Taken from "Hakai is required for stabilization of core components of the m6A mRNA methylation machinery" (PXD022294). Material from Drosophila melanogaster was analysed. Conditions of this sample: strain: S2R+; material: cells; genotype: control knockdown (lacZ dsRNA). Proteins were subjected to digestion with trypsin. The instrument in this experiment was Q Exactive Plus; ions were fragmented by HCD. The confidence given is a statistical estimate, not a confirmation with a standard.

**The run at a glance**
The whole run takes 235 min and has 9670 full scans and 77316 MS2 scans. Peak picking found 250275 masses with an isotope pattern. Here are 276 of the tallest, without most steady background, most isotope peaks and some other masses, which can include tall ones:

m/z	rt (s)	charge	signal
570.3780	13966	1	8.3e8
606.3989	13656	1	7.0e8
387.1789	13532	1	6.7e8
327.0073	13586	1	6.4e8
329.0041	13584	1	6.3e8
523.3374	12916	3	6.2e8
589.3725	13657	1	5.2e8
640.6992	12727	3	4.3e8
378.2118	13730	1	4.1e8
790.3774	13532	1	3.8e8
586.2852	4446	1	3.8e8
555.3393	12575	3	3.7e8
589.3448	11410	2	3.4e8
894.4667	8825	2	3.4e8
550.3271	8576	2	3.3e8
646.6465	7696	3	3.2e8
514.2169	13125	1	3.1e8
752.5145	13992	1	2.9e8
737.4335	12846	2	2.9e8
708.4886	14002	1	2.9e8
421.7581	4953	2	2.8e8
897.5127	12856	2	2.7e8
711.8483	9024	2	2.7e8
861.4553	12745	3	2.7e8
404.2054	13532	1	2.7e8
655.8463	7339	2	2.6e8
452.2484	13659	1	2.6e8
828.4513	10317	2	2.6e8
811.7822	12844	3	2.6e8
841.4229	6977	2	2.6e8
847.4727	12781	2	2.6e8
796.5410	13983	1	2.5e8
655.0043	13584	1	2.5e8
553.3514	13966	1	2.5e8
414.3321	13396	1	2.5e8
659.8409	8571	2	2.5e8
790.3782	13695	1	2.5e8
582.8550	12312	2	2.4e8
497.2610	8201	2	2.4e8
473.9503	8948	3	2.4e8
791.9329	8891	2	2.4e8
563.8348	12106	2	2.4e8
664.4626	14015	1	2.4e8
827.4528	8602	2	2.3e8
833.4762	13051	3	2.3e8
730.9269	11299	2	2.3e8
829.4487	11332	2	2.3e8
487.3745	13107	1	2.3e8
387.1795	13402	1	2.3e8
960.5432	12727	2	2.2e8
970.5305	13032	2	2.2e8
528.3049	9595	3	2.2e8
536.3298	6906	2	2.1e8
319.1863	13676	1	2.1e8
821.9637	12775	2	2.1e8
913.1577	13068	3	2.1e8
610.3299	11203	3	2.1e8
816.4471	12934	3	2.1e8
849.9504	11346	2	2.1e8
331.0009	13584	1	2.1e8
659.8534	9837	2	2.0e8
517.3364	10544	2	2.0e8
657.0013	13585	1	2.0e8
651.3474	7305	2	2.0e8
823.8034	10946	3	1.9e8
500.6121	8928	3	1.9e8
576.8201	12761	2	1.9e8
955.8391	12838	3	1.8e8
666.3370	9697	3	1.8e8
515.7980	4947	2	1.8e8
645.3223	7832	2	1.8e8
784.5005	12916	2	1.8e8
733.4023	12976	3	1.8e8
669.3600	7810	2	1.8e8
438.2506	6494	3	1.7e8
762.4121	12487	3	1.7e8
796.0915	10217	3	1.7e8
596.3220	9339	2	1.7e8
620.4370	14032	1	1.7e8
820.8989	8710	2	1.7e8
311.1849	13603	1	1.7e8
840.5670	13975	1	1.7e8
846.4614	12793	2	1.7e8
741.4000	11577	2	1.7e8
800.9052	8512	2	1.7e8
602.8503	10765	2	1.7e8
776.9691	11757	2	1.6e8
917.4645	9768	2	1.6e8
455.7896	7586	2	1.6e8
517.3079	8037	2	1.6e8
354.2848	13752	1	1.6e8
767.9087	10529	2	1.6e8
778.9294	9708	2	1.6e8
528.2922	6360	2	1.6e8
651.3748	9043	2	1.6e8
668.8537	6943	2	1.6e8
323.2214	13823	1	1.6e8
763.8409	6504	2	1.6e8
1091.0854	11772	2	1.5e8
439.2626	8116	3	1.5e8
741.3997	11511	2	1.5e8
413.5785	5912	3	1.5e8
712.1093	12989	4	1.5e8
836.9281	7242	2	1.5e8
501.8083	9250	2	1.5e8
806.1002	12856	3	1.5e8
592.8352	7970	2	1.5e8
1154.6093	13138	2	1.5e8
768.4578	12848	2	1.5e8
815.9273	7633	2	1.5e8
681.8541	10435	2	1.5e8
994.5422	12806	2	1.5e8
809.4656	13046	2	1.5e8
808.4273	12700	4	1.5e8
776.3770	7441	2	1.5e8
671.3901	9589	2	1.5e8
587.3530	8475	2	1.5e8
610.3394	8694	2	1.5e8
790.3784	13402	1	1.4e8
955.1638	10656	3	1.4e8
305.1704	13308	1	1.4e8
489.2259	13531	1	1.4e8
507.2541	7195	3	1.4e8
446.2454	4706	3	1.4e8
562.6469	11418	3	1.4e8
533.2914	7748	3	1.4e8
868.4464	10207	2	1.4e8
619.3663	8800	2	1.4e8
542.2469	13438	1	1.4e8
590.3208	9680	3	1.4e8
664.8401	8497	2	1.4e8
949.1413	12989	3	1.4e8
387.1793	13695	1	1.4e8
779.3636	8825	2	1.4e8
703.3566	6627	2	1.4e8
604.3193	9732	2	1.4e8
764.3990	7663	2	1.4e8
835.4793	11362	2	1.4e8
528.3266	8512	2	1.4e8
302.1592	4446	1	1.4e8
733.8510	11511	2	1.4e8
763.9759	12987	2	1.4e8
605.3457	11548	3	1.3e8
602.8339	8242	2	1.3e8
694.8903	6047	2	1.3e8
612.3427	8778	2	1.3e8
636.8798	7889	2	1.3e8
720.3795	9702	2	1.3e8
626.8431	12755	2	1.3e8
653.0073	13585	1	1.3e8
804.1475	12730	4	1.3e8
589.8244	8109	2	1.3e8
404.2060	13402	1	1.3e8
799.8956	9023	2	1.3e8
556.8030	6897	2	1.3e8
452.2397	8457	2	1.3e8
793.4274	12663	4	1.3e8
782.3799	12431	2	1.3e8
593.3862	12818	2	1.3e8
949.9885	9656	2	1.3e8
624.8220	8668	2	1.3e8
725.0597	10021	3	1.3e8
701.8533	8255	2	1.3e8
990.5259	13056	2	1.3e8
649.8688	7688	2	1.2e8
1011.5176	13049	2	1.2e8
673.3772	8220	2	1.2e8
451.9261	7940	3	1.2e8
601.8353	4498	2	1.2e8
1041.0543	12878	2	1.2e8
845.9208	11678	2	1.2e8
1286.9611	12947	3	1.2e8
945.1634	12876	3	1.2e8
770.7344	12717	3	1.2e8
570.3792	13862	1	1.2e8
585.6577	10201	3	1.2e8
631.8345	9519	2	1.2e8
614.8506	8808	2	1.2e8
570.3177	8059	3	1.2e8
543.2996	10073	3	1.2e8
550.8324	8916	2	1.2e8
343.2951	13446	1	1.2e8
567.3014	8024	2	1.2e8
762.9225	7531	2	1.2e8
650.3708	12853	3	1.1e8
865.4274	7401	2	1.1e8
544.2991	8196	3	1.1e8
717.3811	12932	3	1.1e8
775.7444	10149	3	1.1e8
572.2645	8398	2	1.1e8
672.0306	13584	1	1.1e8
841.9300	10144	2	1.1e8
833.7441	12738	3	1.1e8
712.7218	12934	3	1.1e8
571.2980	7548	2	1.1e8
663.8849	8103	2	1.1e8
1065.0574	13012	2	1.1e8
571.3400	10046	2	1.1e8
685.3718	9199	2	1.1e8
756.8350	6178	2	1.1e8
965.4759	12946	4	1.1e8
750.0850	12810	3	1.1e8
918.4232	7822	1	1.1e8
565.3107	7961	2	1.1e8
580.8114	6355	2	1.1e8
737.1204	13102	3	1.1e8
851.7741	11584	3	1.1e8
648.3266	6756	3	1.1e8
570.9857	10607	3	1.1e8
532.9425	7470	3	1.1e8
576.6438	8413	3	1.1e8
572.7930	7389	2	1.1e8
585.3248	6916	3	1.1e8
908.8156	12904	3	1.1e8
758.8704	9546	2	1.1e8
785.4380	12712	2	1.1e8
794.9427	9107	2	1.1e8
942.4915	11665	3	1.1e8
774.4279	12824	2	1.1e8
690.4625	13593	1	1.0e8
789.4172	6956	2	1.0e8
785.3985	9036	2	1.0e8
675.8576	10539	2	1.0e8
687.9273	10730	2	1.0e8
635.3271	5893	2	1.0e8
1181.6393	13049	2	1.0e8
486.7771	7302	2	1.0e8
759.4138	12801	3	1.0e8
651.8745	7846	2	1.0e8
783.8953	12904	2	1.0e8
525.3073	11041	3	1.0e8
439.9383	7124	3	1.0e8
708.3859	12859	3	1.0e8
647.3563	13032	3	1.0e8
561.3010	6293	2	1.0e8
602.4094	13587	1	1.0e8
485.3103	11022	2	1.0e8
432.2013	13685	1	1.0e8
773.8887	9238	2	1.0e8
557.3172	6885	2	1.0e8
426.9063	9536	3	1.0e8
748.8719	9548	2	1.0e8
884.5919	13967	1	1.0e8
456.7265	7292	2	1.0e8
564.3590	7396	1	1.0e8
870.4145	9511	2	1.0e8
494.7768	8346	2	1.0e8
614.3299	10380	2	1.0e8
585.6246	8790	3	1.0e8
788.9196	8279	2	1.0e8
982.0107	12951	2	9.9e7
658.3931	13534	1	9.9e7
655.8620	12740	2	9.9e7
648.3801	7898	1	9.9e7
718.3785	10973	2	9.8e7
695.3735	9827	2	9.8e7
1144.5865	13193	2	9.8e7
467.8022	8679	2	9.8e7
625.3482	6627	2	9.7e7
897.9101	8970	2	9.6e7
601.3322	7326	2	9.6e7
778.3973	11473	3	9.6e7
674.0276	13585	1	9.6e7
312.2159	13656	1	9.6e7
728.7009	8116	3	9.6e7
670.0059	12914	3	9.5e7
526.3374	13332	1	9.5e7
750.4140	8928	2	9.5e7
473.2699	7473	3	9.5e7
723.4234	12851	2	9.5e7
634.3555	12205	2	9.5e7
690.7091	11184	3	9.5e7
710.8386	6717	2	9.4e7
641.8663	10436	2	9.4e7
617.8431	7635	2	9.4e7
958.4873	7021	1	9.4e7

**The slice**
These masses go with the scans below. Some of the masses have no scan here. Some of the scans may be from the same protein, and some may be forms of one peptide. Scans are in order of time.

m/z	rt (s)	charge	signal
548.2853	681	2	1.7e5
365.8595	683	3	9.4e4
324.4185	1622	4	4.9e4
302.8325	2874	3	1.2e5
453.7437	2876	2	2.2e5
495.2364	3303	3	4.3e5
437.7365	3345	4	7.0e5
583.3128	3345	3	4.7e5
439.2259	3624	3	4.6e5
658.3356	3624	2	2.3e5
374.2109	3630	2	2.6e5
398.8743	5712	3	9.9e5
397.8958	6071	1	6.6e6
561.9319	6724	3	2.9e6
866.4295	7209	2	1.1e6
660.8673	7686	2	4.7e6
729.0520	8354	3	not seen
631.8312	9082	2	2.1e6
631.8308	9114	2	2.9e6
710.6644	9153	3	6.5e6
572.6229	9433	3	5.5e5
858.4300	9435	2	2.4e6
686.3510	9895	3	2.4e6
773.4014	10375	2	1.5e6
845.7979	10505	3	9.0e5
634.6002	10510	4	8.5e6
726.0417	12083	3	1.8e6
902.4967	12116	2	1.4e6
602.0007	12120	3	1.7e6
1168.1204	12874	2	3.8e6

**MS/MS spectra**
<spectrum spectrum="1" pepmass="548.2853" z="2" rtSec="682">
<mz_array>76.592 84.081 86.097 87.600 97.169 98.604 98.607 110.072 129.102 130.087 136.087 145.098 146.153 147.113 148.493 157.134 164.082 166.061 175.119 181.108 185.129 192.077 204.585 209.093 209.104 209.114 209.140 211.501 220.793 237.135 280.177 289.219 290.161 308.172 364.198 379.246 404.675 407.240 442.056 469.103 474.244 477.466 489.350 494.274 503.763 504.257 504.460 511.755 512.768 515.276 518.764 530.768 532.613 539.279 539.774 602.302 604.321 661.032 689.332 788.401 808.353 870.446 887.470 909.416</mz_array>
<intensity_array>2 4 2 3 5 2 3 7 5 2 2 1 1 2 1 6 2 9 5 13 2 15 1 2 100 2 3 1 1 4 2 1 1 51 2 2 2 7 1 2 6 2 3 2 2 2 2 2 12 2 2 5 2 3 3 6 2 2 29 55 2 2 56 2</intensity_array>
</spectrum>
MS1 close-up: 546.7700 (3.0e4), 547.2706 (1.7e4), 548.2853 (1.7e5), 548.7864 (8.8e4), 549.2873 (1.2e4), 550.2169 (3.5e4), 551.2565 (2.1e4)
Identified fragments: 110.07 is immonium H, 175.12 is y1, 181.11 is a2, 209.10 is b2, 209.14 is internal-HV-CO, 237.14 is internal-HV, 280.18 is a3, 290.16 is b3-H2O, 308.17 is b3, 379.25 is a4, 407.24 is b4, 474.24 is y4, 494.27 is b5, 503.76 is y9-H2O^2, 504.26 is y9-NH3^2, 512.77 is y9^2, 539.28 is prec-H2O^2, 539.77 is prec-NH3^2, 602.30 is y5, 604.32 is b6-H2O, 689.33 is y6, 788.40 is y7, 870.45 is y8-NH3, 887.47 is y8
Sequence: AHVVSQGNQR
Estimated probability: 99%

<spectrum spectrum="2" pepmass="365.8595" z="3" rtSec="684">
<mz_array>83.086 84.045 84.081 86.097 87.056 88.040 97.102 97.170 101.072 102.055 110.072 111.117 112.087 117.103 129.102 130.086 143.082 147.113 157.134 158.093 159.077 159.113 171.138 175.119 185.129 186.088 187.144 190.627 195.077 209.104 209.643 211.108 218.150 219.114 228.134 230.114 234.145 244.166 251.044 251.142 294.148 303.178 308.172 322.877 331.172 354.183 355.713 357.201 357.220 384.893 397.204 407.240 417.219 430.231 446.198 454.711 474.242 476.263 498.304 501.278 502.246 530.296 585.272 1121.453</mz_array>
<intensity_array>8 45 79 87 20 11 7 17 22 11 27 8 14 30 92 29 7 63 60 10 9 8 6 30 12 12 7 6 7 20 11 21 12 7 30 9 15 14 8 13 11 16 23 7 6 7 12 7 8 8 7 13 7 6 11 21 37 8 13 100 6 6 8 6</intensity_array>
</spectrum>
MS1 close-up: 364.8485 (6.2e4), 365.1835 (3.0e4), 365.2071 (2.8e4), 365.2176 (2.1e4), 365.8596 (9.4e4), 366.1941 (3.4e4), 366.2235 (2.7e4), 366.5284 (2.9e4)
The same neutral mass as scan 1, at another charge and at about the same time. Recurring here: that scan's b2, b3, b4, y1 and y4.
Identified fragments: 84.05 is immonium Q-NH3, 87.06 is immonium N, 101.07 is immonium Q, 110.07 is immonium H, 112.09 is immonium R-NH3, 158.09 is y1-NH3, 175.12 is y1, 209.10 is b2, 303.18 is y2, 308.17 is b3, 331.17 is b7-H2O^2, 397.20 is b8^2, 407.24 is b4, 417.22 is y3, 474.24 is y4, 476.26 is b5-H2O, 585.27 is y5-NH3
Sequence: AHVVSQGNQR
Estimated probability: 99%

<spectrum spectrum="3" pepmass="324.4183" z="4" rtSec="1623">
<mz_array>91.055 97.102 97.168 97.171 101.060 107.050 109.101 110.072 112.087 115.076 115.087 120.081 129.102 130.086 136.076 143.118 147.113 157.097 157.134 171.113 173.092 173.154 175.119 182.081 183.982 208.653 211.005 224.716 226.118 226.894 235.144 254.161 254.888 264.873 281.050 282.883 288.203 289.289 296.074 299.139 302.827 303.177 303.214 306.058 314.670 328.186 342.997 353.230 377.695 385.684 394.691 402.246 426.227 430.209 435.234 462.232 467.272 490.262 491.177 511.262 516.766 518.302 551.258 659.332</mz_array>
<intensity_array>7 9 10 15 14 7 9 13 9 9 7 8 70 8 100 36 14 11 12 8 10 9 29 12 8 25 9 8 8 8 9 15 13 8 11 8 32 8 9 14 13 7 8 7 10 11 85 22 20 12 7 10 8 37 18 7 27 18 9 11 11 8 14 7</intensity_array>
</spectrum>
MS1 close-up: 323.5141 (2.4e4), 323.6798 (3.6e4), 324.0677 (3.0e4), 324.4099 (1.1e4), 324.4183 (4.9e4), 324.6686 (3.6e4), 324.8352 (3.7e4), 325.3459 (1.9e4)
Identified fragments: 110.07 is immonium H, 112.09 is immonium R-NH3, 129.10 is y1-H2O, 130.09 is y1-NH3, 136.08 is immonium Y, 147.11 is y1, 235.14 is a2, 303.21 is y2, 328.19 is y5^2, 426.23 is y7-H2O^2, 435.23 is y7^2, 516.77 is y8^2, 518.30 is y4
Sequence: VYYVDHNTRK
Estimated probability: 90%

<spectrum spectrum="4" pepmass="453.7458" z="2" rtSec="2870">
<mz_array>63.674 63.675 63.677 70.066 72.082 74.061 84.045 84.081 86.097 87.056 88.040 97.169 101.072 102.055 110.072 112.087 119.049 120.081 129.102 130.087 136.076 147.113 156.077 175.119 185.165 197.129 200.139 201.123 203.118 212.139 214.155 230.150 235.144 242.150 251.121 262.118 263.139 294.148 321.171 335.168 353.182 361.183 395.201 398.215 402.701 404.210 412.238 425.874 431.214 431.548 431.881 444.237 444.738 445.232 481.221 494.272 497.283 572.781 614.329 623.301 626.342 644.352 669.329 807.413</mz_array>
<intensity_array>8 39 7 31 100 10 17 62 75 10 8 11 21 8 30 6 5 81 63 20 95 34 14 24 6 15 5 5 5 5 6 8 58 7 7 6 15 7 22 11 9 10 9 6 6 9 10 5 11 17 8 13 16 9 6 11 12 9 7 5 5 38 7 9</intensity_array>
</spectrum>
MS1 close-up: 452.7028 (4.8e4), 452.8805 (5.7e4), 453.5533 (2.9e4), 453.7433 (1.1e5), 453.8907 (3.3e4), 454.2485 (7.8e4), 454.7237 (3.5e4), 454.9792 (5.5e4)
Identified fragments: 72.08 is immonium V, 84.08 is immonium K-NH3, 87.06 is immonium N, 110.07 is immonium H, 120.08 is immonium F, 129.10 is y1-H2O, 130.09 is y1-NH3, 136.08 is immonium Y, 147.11 is y1, 235.14 is a2, 263.14 is b2, 398.22 is y3, 404.21 is y6^2, 444.74 is prec-H2O^2, 445.23 is prec-NH3^2, 497.28 is y4, 644.35 is y5, 807.41 is y6
Sequence: VYFVNHK
Estimated probability: 99%

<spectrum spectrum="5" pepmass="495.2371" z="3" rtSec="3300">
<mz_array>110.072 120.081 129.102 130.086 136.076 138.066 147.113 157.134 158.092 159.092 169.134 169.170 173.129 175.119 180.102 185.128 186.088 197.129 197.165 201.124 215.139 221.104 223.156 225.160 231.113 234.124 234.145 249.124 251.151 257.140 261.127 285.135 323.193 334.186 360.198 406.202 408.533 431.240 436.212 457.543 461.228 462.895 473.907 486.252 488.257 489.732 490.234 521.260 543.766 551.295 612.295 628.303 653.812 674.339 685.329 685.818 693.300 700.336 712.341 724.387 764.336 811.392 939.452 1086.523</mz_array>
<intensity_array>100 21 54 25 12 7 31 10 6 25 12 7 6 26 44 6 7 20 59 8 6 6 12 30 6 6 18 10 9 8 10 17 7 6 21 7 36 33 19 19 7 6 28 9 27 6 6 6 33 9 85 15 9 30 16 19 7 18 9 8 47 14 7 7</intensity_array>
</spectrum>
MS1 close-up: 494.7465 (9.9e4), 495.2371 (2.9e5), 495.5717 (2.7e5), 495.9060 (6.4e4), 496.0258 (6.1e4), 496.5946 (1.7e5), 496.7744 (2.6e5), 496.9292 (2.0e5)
Identified fragments: 110.07 is immonium H, 120.08 is immonium F, 158.09 is y1-NH3, 159.09 is immonium W, 175.12 is y1, 197.13 is b2-CH4SO, 261.13 is b2, 334.19 is b3-CH4SO, 360.20 is y3, 406.20 is y6^2, 408.53 is y9^3, 457.54 is y10^3, 473.91 is prec-CH4SO^3, 488.26 is y4, 543.77 is y8^2, 612.30 is y9^2, 653.81 is y10-CH4SO^2, 674.34 is y5, 685.82 is y10^2, 811.39 is y6, 939.45 is y7, 1086.52 is y8
Sequence: LM(ox)HFQHWQGQR
Estimated probability: 99%

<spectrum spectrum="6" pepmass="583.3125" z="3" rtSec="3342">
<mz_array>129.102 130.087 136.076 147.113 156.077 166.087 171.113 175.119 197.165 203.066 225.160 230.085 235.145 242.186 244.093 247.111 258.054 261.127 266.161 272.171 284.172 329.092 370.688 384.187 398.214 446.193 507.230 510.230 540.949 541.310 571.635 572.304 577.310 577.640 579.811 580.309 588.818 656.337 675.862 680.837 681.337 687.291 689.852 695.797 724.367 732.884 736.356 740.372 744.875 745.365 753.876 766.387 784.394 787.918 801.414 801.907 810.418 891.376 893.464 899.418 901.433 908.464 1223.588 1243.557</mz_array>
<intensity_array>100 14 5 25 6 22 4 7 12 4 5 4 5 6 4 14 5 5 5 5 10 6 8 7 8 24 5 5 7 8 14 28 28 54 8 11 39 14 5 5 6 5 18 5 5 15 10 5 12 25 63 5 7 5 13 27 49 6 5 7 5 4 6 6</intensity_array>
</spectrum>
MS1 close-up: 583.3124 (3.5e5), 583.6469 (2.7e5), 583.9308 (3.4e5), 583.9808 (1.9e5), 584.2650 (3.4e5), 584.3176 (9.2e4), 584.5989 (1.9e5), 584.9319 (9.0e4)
Identified fragments: 129.10 is y1-H2O, 130.09 is y1-NH3, 136.08 is immonium Y, 147.11 is y1, 203.07 is internal-SD, 225.16 is b2-NH3, 242.19 is b2, 266.16 is y2-H2O, 284.17 is y2, 398.21 is y3, 572.30 is b5, 577.31 is prec-H2O^3, 577.64 is prec-NH3^3, 580.31 is y9-NH3^2, 588.82 is y9^2, 675.86 is b11^2, 680.84 is y11-H2O^2, 681.34 is y11-NH3^2, 689.85 is y11^2, 724.37 is b12-NH3^2, 732.88 is b12^2, 744.88 is y12-H2O^2, 745.37 is y12-NH3^2, 753.88 is y12^2, 801.41 is b13^2, 801.91 is y13-NH3^2, 810.42 is y13^2
Sequence: KIQSDNRVYFVNHK
Estimated probability: 99%
Probably mixed in: VM(ox)IM(ox)TDQDQDGSHIK/3 at m/z 583.93, with 247.11 is b2, 507.23 is b4, 541.31 is y5, 656.34 is y6, 784.39 is y7, 899.42 is y8, 1243.56 is y11

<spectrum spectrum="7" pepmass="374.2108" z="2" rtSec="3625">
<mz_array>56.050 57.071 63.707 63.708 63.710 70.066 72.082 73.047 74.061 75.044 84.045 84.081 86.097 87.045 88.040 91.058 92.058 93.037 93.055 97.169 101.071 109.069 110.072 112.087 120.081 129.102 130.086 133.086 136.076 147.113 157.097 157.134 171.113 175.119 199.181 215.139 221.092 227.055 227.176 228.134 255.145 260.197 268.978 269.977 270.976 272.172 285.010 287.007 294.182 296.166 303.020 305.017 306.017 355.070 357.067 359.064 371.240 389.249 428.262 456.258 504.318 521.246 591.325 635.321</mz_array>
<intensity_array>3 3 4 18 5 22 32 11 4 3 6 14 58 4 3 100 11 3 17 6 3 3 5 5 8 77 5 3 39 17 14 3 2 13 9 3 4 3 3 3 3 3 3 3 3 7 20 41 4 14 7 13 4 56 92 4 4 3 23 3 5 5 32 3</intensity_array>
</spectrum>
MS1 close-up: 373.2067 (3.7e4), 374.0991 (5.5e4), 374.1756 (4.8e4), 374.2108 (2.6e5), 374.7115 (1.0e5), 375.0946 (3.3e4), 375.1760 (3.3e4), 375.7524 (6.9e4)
Identified fragments: 70.07 is immonium P, 72.08 is immonium V, 112.09 is immonium R-NH3, 129.10 is a2, 136.08 is immonium Y, 157.10 is b2, 175.12 is y1, 255.15 is y2-NH3, 272.17 is y2, 296.17 is y5^2, 371.24 is y3, 428.26 is y4, 591.33 is y5
Sequence: GVYGVPR
Estimated probability: 95%

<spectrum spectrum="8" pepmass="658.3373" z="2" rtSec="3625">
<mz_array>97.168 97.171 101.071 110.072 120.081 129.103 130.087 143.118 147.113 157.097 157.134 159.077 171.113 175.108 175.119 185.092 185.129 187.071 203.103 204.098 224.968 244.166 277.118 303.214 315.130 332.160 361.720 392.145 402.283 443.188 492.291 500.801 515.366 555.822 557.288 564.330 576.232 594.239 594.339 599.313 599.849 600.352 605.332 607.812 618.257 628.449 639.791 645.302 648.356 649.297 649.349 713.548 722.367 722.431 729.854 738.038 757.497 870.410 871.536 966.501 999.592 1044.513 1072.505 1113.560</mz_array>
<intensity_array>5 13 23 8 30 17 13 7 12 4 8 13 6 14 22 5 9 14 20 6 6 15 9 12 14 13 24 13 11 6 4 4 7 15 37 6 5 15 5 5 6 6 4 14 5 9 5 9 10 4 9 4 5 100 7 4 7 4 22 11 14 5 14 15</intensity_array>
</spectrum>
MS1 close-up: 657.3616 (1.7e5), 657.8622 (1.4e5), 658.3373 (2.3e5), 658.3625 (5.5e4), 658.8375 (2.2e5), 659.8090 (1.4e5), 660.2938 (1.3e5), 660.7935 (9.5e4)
Identified fragments: 120.08 is immonium F, 129.10 is y1-H2O, 130.09 is y1-NH3, 147.11 is y1, 175.11 is a2, 185.09 is b2-H2O, 203.10 is b2, 244.17 is y2, 277.12 is internal-FE, 332.16 is b3-H2O, 361.72 is y7^2, 392.15 is internal-FED, 557.29 is y10^2, 576.23 is b5-H2O, 594.24 is b5, 607.81 is y11^2, 722.43 is y7, 966.50 is y9, 1044.51 is a10, 1072.51 is b10, 1113.56 is y10
Sequence: TTFEDPRPGAPK
Estimated probability: 99%

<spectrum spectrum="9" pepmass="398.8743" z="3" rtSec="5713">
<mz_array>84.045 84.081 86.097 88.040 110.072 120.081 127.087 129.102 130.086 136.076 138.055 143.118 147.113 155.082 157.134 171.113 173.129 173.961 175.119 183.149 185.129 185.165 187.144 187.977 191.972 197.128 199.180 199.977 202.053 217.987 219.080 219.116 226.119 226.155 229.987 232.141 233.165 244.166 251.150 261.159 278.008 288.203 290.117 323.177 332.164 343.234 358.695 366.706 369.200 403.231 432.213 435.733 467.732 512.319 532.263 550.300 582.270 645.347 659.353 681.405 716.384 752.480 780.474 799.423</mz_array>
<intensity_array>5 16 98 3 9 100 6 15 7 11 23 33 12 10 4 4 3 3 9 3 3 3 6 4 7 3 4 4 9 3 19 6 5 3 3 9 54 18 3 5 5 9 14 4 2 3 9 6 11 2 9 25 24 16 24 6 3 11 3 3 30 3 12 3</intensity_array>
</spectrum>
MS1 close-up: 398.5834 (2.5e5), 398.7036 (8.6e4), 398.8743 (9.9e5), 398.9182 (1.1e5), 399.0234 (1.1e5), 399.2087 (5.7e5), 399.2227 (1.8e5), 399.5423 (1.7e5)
Identified fragments: 86.10 is immonium L/I, 110.07 is immonium H, 120.08 is immonium F, 136.08 is immonium Y, 157.13 is internal-IA-CO, 175.12 is y1, 185.13 is internal-IA, 219.08 is internal-AM(ox), 232.14 is y2, 233.17 is a2, 261.16 is b2, 290.12 is internal-AM(ox)A, 323.18 is y5^2, 332.16 is internal-IAM(ox), 358.70 is y6^2, 369.20 is y3, 432.21 is y7^2, 435.73 is y8-CH4SO^2, 467.73 is y8^2, 532.26 is y4, 645.35 is y5, 716.38 is y6, 799.42 is y7-CH4SO
Sequence: FIAM(ox)ALYHGR
Estimated probability: 99%

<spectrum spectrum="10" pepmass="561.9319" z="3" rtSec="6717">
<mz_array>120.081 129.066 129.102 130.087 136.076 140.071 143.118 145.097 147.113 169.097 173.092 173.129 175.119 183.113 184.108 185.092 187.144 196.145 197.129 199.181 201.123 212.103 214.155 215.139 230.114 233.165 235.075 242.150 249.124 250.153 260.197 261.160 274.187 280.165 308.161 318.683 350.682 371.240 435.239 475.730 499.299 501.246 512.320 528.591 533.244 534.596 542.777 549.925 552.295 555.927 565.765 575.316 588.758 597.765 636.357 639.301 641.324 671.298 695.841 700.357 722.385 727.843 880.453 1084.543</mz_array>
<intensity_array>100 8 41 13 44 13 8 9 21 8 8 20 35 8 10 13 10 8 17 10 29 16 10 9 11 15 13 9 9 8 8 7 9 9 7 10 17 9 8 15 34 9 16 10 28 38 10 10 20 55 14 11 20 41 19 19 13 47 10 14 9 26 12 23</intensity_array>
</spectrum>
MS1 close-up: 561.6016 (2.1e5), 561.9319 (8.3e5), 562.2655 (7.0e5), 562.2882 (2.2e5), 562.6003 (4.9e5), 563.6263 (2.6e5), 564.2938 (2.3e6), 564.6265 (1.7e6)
Identified fragments: 120.08 is immonium F, 136.08 is immonium Y, 175.12 is y1, 187.14 is internal-TL-CO, 197.13 is internal-TL-H2O, 212.10 is b2-H2O, 214.16 is internal-QI-CO, 215.14 is internal-TL, 230.11 is b2, 233.17 is internal-LF-CO, 242.15 is internal-QI, 261.16 is internal-LF, 318.68 is y5-CH4SO^2, 350.68 is y5^2, 371.24 is y3-CH4SO, 435.24 is y3, 475.73 is y7^2, 499.30 is y4-CH4SO, 501.25 is y8-CH4SO^2, 533.24 is y8^2, 555.93 is prec-H2O^3, 565.77 is y9-CH4SO^2, 588.76 is y9-H2O^2, 597.77 is y9^2, 636.36 is y5-CH4SO, 639.30 is y10-CH4SO^2, 671.30 is y10^2, 695.84 is y11-CH4SO^2, 700.36 is y5, 727.84 is y11^2
Sequence: QTLFEDSYHQIM(ox)R
Estimated probability: 99%

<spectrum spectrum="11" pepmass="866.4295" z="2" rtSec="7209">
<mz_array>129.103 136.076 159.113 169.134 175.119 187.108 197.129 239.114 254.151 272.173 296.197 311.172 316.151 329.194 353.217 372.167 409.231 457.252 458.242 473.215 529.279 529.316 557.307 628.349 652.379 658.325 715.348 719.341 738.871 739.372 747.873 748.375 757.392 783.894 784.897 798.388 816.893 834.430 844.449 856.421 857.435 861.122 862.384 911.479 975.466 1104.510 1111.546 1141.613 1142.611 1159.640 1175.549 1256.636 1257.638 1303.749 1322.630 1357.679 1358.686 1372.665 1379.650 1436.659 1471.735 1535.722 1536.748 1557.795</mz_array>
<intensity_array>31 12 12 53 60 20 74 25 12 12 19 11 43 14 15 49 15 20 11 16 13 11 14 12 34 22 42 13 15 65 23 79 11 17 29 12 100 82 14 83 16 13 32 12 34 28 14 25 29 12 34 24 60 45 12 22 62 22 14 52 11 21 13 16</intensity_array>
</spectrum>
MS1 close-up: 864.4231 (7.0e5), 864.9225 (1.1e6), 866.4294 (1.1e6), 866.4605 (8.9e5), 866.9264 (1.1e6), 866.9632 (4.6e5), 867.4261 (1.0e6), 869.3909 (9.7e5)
Identified fragments: 169.13 is a2, 175.12 is y1, 197.13 is b2, 254.15 is internal-PVG, 296.20 is b3, 311.17 is internal-PVGG, 353.22 is b4, 457.25 is y4, 458.24 is internal-PVGGF, 529.28 is internal-PVGGFA, 529.32 is a6, 557.31 is b6, 628.35 is b7, 658.33 is y6, 715.35 is y7, 739.37 is b8-H2O, 757.39 is b8, 784.90 is y16-CH4SO^2, 798.39 is y8-CH4SO, 816.89 is y16^2, 834.43 is prec-CH4SO^2, 862.38 is y8, 975.47 is y9, 1104.51 is y10, 1111.55 is y11-CH4SO, 1175.55 is y11, 1372.67 is y14-CH4SO, 1379.65 is y13, 1436.66 is y14, 1471.74 is y15-CH4SO, 1535.72 is y15
Sequence: VPVGGFAELM(ox)GSNGPQR
Estimated probability: 99%

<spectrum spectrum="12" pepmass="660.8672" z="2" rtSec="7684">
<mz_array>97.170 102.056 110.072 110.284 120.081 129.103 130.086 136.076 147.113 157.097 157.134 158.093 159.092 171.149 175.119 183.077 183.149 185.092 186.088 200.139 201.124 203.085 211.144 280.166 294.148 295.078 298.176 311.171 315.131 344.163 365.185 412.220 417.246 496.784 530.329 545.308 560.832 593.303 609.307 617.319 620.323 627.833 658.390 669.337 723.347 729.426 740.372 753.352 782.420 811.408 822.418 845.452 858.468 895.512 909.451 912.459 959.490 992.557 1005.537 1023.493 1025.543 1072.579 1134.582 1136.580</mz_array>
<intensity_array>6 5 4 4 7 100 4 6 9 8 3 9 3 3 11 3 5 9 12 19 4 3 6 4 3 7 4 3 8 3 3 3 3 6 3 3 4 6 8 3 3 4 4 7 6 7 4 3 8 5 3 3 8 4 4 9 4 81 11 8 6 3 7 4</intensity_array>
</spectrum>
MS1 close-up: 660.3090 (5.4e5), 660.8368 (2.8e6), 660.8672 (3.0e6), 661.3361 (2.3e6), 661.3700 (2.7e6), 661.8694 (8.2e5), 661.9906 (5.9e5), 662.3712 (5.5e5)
Identified fragments: 102.06 is a1, 136.08 is immonium Y, 158.09 is y1-NH3, 175.12 is y1, 183.08 is b2-H2O, 311.17 is b3-H2O, 496.78 is y8^2, 560.83 is y9^2, 669.34 is y5, 782.42 is y6, 895.51 is y7, 992.56 is y8
Sequence: (ac)-SAKPILYYAPR
Estimated probability: 99%
Probably mixed in: SPLNSVNPFAM(ox)K/2 at m/z 660.83, with 147.11 is y1, 185.09 is b2, 294.15 is y2, 298.18 is b3, 365.19 is y3, 412.22 is b4, 609.31 is y5, 723.35 is y6, 822.42 is y7, 909.45 is y8, 1023.49 is y9, 1136.58 is y10

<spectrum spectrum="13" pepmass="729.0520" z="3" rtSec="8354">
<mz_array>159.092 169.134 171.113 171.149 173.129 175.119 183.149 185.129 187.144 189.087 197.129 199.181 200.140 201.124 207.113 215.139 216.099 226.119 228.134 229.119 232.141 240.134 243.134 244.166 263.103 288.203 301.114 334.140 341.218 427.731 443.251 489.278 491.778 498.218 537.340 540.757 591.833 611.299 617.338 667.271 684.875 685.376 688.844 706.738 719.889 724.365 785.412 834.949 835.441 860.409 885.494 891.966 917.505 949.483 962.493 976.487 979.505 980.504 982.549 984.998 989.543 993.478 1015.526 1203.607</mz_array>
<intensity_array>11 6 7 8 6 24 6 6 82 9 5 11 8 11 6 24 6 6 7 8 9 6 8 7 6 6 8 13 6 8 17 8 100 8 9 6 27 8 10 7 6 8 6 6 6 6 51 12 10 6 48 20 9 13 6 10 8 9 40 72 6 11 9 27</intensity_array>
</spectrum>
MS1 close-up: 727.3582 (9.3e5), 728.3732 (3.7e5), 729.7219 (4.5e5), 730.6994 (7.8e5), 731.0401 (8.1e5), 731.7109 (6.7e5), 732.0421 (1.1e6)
Identified fragments: 159.09 is immonium W, 189.09 is b2, 200.14 is y3-NH3^2, 334.14 is b3-H2O, 443.25 is y7^2, 491.78 is y8^2, 667.27 is b5, 885.49 is y7, 917.51 is y15^2, 982.55 is y8, 993.48 is b8, 1203.61 is b10
Sequence: STYWEKPTPLPPGWEIRK
Estimated probability: 90%

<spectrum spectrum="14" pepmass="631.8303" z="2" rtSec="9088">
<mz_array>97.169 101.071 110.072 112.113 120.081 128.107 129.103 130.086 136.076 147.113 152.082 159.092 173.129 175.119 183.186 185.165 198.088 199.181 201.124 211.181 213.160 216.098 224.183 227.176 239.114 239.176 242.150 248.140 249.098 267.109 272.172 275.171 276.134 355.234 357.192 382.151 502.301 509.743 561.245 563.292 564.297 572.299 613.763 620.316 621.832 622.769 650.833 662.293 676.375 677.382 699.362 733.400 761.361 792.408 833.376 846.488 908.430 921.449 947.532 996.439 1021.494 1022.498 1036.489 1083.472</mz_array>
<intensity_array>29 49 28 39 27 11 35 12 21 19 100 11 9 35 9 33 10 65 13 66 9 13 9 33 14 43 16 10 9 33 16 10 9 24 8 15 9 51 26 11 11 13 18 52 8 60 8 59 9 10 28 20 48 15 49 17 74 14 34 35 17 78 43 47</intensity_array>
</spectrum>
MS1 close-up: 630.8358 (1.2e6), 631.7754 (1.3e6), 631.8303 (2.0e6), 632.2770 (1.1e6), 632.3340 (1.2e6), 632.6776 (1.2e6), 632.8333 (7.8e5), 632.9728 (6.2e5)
Identified fragments: 101.07 is immonium Q, 120.08 is immonium F, 175.12 is y1, 199.18 is a2, 227.18 is b2, 355.23 is b3, 502.30 is b4, 509.74 is y8-H2O^2, 561.25 is y4, 662.29 is y5, 761.36 is y6, 908.43 is y7, 1036.49 is y8
Sequence: LLQFVTGTC(nem)R
Estimated probability: 99%

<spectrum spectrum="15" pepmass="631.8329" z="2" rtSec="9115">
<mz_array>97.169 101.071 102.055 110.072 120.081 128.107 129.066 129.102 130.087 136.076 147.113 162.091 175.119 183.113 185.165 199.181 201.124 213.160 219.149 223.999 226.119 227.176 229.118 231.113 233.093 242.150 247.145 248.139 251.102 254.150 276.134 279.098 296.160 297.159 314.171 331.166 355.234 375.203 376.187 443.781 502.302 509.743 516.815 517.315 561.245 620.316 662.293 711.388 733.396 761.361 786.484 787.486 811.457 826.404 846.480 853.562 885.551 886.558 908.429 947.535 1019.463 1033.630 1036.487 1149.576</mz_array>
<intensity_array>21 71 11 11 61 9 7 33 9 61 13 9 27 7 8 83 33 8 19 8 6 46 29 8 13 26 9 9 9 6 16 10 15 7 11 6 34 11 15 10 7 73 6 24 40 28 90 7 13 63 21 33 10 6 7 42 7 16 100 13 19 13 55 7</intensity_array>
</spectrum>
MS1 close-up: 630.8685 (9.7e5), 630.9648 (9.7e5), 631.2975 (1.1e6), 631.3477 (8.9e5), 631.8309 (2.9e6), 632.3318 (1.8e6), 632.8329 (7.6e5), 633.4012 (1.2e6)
The same precursor as scan 14 and at about the same time. Recurring here: that scan's b3, b4, y1, y4, y5, y6, y7 and y8.
Identified fragments: 101.07 is immonium Q, 120.08 is immonium F, 175.12 is y1, 183.11 is internal-VT-H2O, 199.18 is a2, 201.12 is internal-VT, 219.15 is internal-FV-CO, 227.18 is b2, 242.15 is internal-LQ, 247.15 is internal-FV, 248.14 is internal-QF-CO, 276.13 is internal-QF, 355.23 is b3, 375.20 is internal-QFV, 502.30 is b4, 509.74 is y8-H2O^2, 561.25 is y4, 662.29 is y5, 761.36 is y6, 908.43 is y7, 1019.46 is y8-NH3, 1036.49 is y8, 1149.58 is y9
Sequence: LLQFVTGTC(nem)R
Estimated probability: 99%

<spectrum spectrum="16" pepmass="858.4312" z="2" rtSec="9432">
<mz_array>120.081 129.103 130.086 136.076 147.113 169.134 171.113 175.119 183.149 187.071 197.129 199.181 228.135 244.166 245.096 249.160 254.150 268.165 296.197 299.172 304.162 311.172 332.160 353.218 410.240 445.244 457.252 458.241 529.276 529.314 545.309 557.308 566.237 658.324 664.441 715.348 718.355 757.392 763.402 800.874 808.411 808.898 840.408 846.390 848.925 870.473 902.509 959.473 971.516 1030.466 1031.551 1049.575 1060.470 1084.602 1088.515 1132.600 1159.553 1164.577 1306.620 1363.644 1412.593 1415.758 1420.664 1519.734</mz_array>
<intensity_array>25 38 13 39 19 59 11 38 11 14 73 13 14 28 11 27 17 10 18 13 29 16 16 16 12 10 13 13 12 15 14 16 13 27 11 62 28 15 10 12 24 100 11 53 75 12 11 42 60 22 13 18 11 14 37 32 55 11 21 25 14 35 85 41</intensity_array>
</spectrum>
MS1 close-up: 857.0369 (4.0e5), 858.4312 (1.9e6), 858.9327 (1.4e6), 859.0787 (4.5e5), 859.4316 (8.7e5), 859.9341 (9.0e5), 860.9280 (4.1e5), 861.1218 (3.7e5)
Relative to scan 11, this peptide measures about 16.00 Da lighter. Shared peaks include scan 11's b3, b4, b6, b8, y1, y4, y6 and y7. Moved by the same mass: scan 11's y8 to 846.39, y9 to 959.47, y10 to 1088.52, y11 to 1159.55, y13 to 1363.64.
Identified fragments: 120.08 is immonium F, 169.13 is a2, 175.12 is y1, 197.13 is b2, 254.15 is internal-PVG, 296.20 is b3, 311.17 is internal-PVGG, 353.22 is b4, 410.24 is b5, 457.25 is y4, 458.24 is internal-PVGGF, 529.28 is internal-PVGGFA, 529.31 is a6, 557.31 is b6, 658.32 is y6, 715.35 is y7, 757.39 is b8, 808.90 is y16^2, 846.39 is y8, 870.47 is b9, 959.47 is y9, 1088.52 is y10, 1159.55 is y11, 1306.62 is y12, 1363.64 is y13, 1420.66 is y14, 1519.73 is y15
Sequence: VPVGGFAELMGSNGPQR
Estimated probability: 99%

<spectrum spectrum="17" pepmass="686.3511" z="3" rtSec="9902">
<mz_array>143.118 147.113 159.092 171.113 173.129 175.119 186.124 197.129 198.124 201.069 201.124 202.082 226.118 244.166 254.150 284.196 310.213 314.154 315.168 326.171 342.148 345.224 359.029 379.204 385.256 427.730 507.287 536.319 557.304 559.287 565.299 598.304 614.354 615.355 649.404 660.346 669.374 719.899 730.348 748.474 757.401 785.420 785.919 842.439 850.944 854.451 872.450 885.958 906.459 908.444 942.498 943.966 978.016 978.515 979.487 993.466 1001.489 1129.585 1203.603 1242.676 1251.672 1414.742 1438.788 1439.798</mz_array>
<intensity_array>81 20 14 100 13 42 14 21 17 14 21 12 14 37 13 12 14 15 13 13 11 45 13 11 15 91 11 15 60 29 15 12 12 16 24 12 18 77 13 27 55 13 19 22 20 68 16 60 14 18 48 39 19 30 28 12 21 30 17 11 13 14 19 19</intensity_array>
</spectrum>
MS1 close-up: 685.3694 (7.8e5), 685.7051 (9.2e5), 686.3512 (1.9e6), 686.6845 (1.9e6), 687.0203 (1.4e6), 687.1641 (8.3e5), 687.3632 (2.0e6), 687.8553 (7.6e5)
Compared with scan 13, this peptide measures about 128.10 Da lighter. Shared peaks include that scan's b8 and b10. Shifted by that mass, divided by the ion's charge: that scan's y7 to 757.40 (y6 here), y7^2 to 379.20 (y6^2 here), y8 to 854.45 (y7 here), y8^2 to 427.73 (y7^2 here).
Identified fragments: 159.09 is immonium W, 175.12 is y1, 379.20 is y6^2, 427.73 is y7^2, 660.35 is y5, 757.40 is y6, 854.45 is y7, 993.47 is b8, 1203.60 is b10
Sequence: STYWEKPTPLPPGWEIR
Estimated probability: 70%

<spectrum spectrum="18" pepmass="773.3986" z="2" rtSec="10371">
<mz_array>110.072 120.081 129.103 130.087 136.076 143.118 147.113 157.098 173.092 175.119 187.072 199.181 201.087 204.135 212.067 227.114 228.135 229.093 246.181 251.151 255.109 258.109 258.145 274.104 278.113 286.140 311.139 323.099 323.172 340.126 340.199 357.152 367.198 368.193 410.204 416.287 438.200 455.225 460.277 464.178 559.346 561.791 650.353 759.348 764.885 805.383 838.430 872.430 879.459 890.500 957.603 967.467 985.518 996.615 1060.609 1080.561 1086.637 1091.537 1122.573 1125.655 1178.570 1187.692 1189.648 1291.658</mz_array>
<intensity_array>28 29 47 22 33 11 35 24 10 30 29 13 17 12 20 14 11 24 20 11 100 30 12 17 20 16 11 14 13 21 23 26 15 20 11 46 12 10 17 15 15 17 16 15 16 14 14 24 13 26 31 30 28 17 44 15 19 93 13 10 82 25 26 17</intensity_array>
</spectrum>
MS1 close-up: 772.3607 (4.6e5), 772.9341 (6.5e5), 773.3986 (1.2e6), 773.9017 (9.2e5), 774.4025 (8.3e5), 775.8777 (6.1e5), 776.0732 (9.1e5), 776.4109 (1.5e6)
Identified fragments: 129.10 is y1-H2O, 130.09 is y1-NH3, 147.11 is y1, 212.07 is b2-NH3, 229.09 is b2, 246.18 is y2, 340.13 is b3-NH3, 357.15 is b3, 416.29 is y4, 650.35 is y12-H2O^2, 764.89 is prec-NH3^2, 890.50 is y8, 996.62 is y10-CH4SO, 1060.61 is y10, 1125.66 is y11-CH4SO, 1189.65 is y11
Sequence: NNQEGLDM(ox)LVGLVK
Estimated probability: 99%
Probably mixed in: VGEATETALIVLAEK/2 at m/z 772.43, with 157.10 is b2, 286.14 is b3, 460.28 is y4, 559.35 is y5, 759.35 is b8, 957.60 is y9, 985.52 is b10, 1086.64 is y10, 1187.69 is y11

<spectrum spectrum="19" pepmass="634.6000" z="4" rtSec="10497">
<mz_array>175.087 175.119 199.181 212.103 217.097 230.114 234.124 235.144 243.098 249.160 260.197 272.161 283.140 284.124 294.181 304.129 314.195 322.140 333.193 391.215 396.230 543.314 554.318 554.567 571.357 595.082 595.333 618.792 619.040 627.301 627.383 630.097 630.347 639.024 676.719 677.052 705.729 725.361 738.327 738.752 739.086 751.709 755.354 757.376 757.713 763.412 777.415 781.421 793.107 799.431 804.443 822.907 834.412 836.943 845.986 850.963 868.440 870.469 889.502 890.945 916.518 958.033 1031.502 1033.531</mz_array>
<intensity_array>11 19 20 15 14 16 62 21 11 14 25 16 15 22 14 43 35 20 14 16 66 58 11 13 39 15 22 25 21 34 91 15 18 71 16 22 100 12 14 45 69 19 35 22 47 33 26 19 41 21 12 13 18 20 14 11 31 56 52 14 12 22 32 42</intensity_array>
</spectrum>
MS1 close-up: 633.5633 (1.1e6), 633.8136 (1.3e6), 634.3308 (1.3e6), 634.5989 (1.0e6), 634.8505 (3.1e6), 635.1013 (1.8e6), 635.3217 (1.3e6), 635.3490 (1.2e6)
Identified fragments: 175.12 is y1, 304.13 is b3-H2O, 314.20 is y5^2, 322.14 is b3, 554.32 is y19^4, 554.57 is y19^4 iso1, 595.08 is y20^4, 595.33 is y20^4 iso1, 627.38 is y5, 630.10 is prec-H2O^4, 630.35 is prec-NH3^4, 639.02 is y16^3, 676.72 is y17^3, 677.05 is y17^3 iso1, 705.73 is y18^3, 738.75 is y19^3, 739.09 is y19^3 iso1, 793.11 is y20^3, 834.41 is b15^2, 845.99 is y14^2, 889.50 is y15^2, 958.03 is y16^2
Sequence: GTYVSIHSSGFRDFLLKPEILR
Estimated probability: 99%

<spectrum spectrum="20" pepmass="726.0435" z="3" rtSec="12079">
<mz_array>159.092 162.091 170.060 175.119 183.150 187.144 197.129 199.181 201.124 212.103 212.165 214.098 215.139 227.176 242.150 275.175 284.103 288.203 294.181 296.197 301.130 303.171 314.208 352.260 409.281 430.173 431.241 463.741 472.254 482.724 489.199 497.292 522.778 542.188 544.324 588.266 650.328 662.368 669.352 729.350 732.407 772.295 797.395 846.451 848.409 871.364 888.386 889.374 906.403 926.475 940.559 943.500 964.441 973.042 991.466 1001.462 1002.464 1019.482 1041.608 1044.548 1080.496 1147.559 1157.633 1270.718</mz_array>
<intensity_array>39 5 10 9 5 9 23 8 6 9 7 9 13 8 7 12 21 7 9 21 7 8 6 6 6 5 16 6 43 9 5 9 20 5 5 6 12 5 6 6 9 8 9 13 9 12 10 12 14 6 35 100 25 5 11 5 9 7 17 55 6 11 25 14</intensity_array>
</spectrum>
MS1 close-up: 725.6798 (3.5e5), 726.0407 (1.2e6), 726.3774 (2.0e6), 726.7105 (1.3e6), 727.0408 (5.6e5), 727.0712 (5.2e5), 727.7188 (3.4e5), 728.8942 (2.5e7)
Identified fragments: 159.09 is immonium W, 187.14 is internal-IT-CO, 197.13 is internal-IT-H2O, 199.18 is internal-LI-CO, 201.12 is internal-TV, 212.10 is internal-PN, 215.14 is internal-IT, 227.18 is internal-LI, 284.10 is b2-NH3, 294.18 is y2, 296.20 is internal-TVL-H2O, 301.13 is b2, 314.21 is internal-TVL, 430.17 is b3, 431.24 is y3, 463.74 is y8-NH3^2, 472.25 is y8^2, 522.78 is y9^2, 542.19 is b4-NH3, 544.32 is y4, 650.33 is internal-PNSTLH, 732.41 is y6, 846.45 is y7, 888.39 is b7-H2O, 889.37 is b7-NH3, 906.40 is b7, 926.48 is y8-NH3, 943.50 is y8, 1002.46 is b8-NH3, 1019.48 is b8, 1044.55 is y9, 1157.63 is y10, 1270.72 is y11
Sequence: WNEEFTVLITPNSTLHFK
Estimated probability: 99%

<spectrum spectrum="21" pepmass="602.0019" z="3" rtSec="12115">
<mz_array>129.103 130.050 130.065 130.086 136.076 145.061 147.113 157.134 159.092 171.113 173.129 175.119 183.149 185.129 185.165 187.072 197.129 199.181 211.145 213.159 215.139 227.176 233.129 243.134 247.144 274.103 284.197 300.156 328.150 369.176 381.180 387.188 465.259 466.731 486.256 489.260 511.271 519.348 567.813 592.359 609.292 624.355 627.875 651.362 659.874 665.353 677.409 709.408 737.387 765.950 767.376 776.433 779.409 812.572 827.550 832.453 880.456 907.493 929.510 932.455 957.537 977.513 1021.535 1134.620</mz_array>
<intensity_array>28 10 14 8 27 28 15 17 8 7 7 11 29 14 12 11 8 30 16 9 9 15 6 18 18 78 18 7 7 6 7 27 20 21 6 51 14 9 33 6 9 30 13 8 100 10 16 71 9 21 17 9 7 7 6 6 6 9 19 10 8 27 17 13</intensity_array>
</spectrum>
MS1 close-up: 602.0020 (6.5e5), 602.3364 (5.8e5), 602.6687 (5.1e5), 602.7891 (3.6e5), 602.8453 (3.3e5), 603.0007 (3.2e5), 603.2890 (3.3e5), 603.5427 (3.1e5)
Identified fragments: 129.10 is y1-H2O, 130.09 is y1-NH3, 145.06 is b2, 147.11 is y1, 157.13 is internal-AI-CO, 171.11 is internal-VA, 185.13 is internal-AI, 185.17 is internal-LV-CO, 187.07 is internal-GE, 199.18 is internal-IL-CO, 213.16 is internal-LV, 215.14 is internal-EL-CO, 227.18 is internal-IL, 243.13 is internal-EL, 274.10 is b3, 284.20 is internal-LVA, 300.16 is internal-GEL, 369.18 is b4-H2O, 381.18 is y3, 387.19 is b4, 486.26 is b5, 511.27 is y9^2, 567.81 is y10^2, 592.36 is y11-CH4SO^2, 609.29 is y5, 624.36 is y11^2, 627.88 is y12-CH4SO^2, 651.36 is y12-NH3^2, 659.87 is y12^2, 677.41 is y13-CH4SO^2, 709.41 is y13^2, 737.39 is y6, 765.95 is y14^2, 832.45 is y7-H2O, 907.49 is y8, 957.54 is y9-CH4SO, 1021.54 is y9, 1134.62 is y10
Sequence: SGELVAILNGLKLDM(ox)SK
Estimated probability: 99%

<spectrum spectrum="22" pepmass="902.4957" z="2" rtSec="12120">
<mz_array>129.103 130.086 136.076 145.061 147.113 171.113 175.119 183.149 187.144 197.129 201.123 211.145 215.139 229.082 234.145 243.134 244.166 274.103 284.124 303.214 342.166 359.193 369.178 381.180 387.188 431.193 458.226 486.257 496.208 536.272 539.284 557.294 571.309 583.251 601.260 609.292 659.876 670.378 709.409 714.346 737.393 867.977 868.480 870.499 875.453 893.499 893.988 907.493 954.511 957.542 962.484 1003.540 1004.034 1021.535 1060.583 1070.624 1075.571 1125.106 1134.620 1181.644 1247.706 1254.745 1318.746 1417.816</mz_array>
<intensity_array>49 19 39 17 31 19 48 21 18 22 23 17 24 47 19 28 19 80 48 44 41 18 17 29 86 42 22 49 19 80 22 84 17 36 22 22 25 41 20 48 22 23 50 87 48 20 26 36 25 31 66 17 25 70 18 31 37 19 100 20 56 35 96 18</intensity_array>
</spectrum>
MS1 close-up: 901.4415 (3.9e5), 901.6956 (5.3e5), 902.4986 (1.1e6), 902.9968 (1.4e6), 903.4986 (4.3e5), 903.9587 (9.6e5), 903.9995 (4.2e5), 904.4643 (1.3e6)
Same neutral mass as scan 21, in a different charge state and at about the same time. Recurring here: scan 21's y3, y5, y6, y8, y9, y10, y12^2 and y13^2.
Identified fragments: 129.10 is y1-H2O, 130.09 is y1-NH3, 145.06 is b2, 147.11 is y1, 171.11 is internal-VA, 215.14 is internal-EL-CO, 234.15 is y2, 243.13 is internal-EL, 274.10 is b3, 359.19 is a4, 369.18 is b4-H2O, 381.18 is y3, 387.19 is b4, 486.26 is b5, 496.21 is y4, 539.28 is b6-H2O, 557.29 is b6, 609.29 is y5, 659.88 is y12^2, 670.38 is b7, 709.41 is y13^2, 737.39 is y6, 870.50 is prec-CH4SO^2, 893.50 is prec-H2O^2, 893.99 is prec-NH3^2, 907.49 is y8, 957.54 is y9-CH4SO, 1021.54 is y9, 1070.62 is y10-CH4SO, 1134.62 is y10, 1247.71 is y11, 1254.75 is y12-CH4SO, 1318.75 is y12, 1417.82 is y13
Sequence: SGELVAILNGLKLDM(ox)SK
Estimated probability: 99%

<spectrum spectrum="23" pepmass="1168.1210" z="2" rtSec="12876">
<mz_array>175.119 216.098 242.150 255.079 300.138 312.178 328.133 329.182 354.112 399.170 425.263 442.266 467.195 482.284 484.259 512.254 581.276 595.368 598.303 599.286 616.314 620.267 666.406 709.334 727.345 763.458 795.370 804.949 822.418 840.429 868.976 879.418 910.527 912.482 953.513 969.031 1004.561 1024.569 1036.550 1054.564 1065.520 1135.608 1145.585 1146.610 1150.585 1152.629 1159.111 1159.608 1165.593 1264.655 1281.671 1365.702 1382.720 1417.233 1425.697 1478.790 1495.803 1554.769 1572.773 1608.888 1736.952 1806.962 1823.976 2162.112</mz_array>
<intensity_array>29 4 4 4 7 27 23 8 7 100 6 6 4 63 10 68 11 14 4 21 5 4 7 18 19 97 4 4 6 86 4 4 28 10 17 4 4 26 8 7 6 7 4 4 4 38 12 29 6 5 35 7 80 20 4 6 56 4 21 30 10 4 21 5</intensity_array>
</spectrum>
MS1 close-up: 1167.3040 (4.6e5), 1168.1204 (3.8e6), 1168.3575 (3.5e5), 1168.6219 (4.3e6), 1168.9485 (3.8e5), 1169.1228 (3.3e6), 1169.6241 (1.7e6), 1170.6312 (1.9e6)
Identified fragments: 175.12 is y1, 216.10 is internal-SQ, 242.15 is internal-QL, 300.14 is a2, 312.18 is y2, 328.13 is b2, 329.18 is internal-LSQ, 399.17 is b3, 425.26 is y3, 442.27 is internal-LSQL, 482.28 is y4, 484.26 is a4, 512.25 is b4, 581.28 is b5-H2O, 595.37 is y5, 599.29 is b5, 666.41 is y6, 709.33 is b6-H2O, 727.35 is b6, 763.46 is y7, 804.95 is y14^2, 822.42 is b7-H2O, 840.43 is b7, 868.98 is y15^2, 910.53 is y8, 953.51 is b8, 969.03 is y17^2, 1004.56 is y18^2, 1024.57 is y9, 1036.55 is b9-H2O, 1054.56 is b9, 1135.61 is y10-NH3, 1152.63 is y10, 1159.11 is prec-H2O^2, 1159.61 is prec-NH3^2, 1165.59 is b10-H2O, 1264.66 is y11-NH3, 1281.67 is y11, 1365.70 is y12-NH3, 1382.72 is y12, 1425.70 is b12, 1478.79 is y13-NH3, 1495.80 is y13, 1554.77 is b13-H2O, 1572.77 is b13, 1608.89 is y14, 1736.95 is y15, 1806.96 is y16-NH3, 1823.98 is y16
Sequence: C(nem)VALSQLLTEQNFPAIGIHR
Estimated probability: 90%

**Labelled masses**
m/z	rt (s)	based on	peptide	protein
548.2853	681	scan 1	AHVVSQGNQR	Su(dx)
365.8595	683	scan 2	AHVVSQGNQR	Su(dx)
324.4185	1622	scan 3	VYYVDHNTRK	Su(dx)
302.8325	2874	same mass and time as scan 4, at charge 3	VYFVNHK	Su(dx)
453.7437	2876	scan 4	VYFVNHK	Su(dx)
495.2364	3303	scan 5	LM(ox)HFQHWQGQR	Su(dx)
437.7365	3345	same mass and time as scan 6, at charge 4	KIQSDNRVYFVNHK	Su(dx)
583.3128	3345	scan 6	KIQSDNRVYFVNHK	Su(dx)
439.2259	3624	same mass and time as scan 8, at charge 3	TTFEDPRPGAPK	Su(dx)
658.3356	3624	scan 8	TTFEDPRPGAPK	Su(dx)
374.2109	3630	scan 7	GVYGVPR	Su(dx)
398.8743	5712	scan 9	FIAM(ox)ALYHGR	Su(dx)
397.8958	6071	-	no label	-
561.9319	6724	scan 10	QTLFEDSYHQIM(ox)R	Su(dx)
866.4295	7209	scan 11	VPVGGFAELM(ox)GSNGPQR	Su(dx)
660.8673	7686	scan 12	(ac)-SAKPILYYAPR	GstE11
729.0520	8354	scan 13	STYWEKPTPLPPGWEIRK	Su(dx)
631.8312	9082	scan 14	LLQFVTGTC(nem)R	Su(dx)
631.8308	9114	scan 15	LLQFVTGTC(nem)R	Su(dx)
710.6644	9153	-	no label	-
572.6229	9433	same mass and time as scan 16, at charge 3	VPVGGFAELMGSNGPQR	Su(dx)
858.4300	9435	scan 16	VPVGGFAELMGSNGPQR	Su(dx)
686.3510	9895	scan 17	STYWEKPTPLPPGWEIR (uncertain)	Su(dx), if the peptide is right
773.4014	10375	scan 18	NNQEGLDM(ox)LVGLVK	GstE11
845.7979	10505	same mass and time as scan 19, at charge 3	GTYVSIHSSGFRDFLLKPEILR	Hel25E
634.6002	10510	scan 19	GTYVSIHSSGFRDFLLKPEILR	Hel25E
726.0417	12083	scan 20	WNEEFTVLITPNSTLHFK	Su(dx)
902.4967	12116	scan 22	SGELVAILNGLKLDM(ox)SK	Su(dx)
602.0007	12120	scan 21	SGELVAILNGLKLDM(ox)SK	Su(dx)
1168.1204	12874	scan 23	C(nem)VALSQLLTEQNFPAIGIHR	Hel25E

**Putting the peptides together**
- Scans 1, 2, 3, 4, 5, 6, 7, 8, 9, 10, 11, 13, 14, 15, 16, 20, 21 and 22: 14 peptides of E3 ubiquitin-protein ligase Su(dx) (Su(dx), Q9Y0H4). These scans cover residues 95-112, 165-181, 388-405, 411-420, 431-451, 486-499, 547-558, 562-568, 601-613, 690-699 and 873-899 of its 949 residues. Scan 17 may belong here too.
- Scans 12 and 18: 2 peptides of Glutathione S transferase E11, isoform A (GstE11, Q7JVZ8). These scans cover residues 2-12 and 203-216 of its 225 residues.
- Scans 19 and 23: 2 peptides of ATP-dependent RNA helicase WM6 (Hel25E, Q27268). These scans cover residues 33-54 and 297-316 of its 424 residues.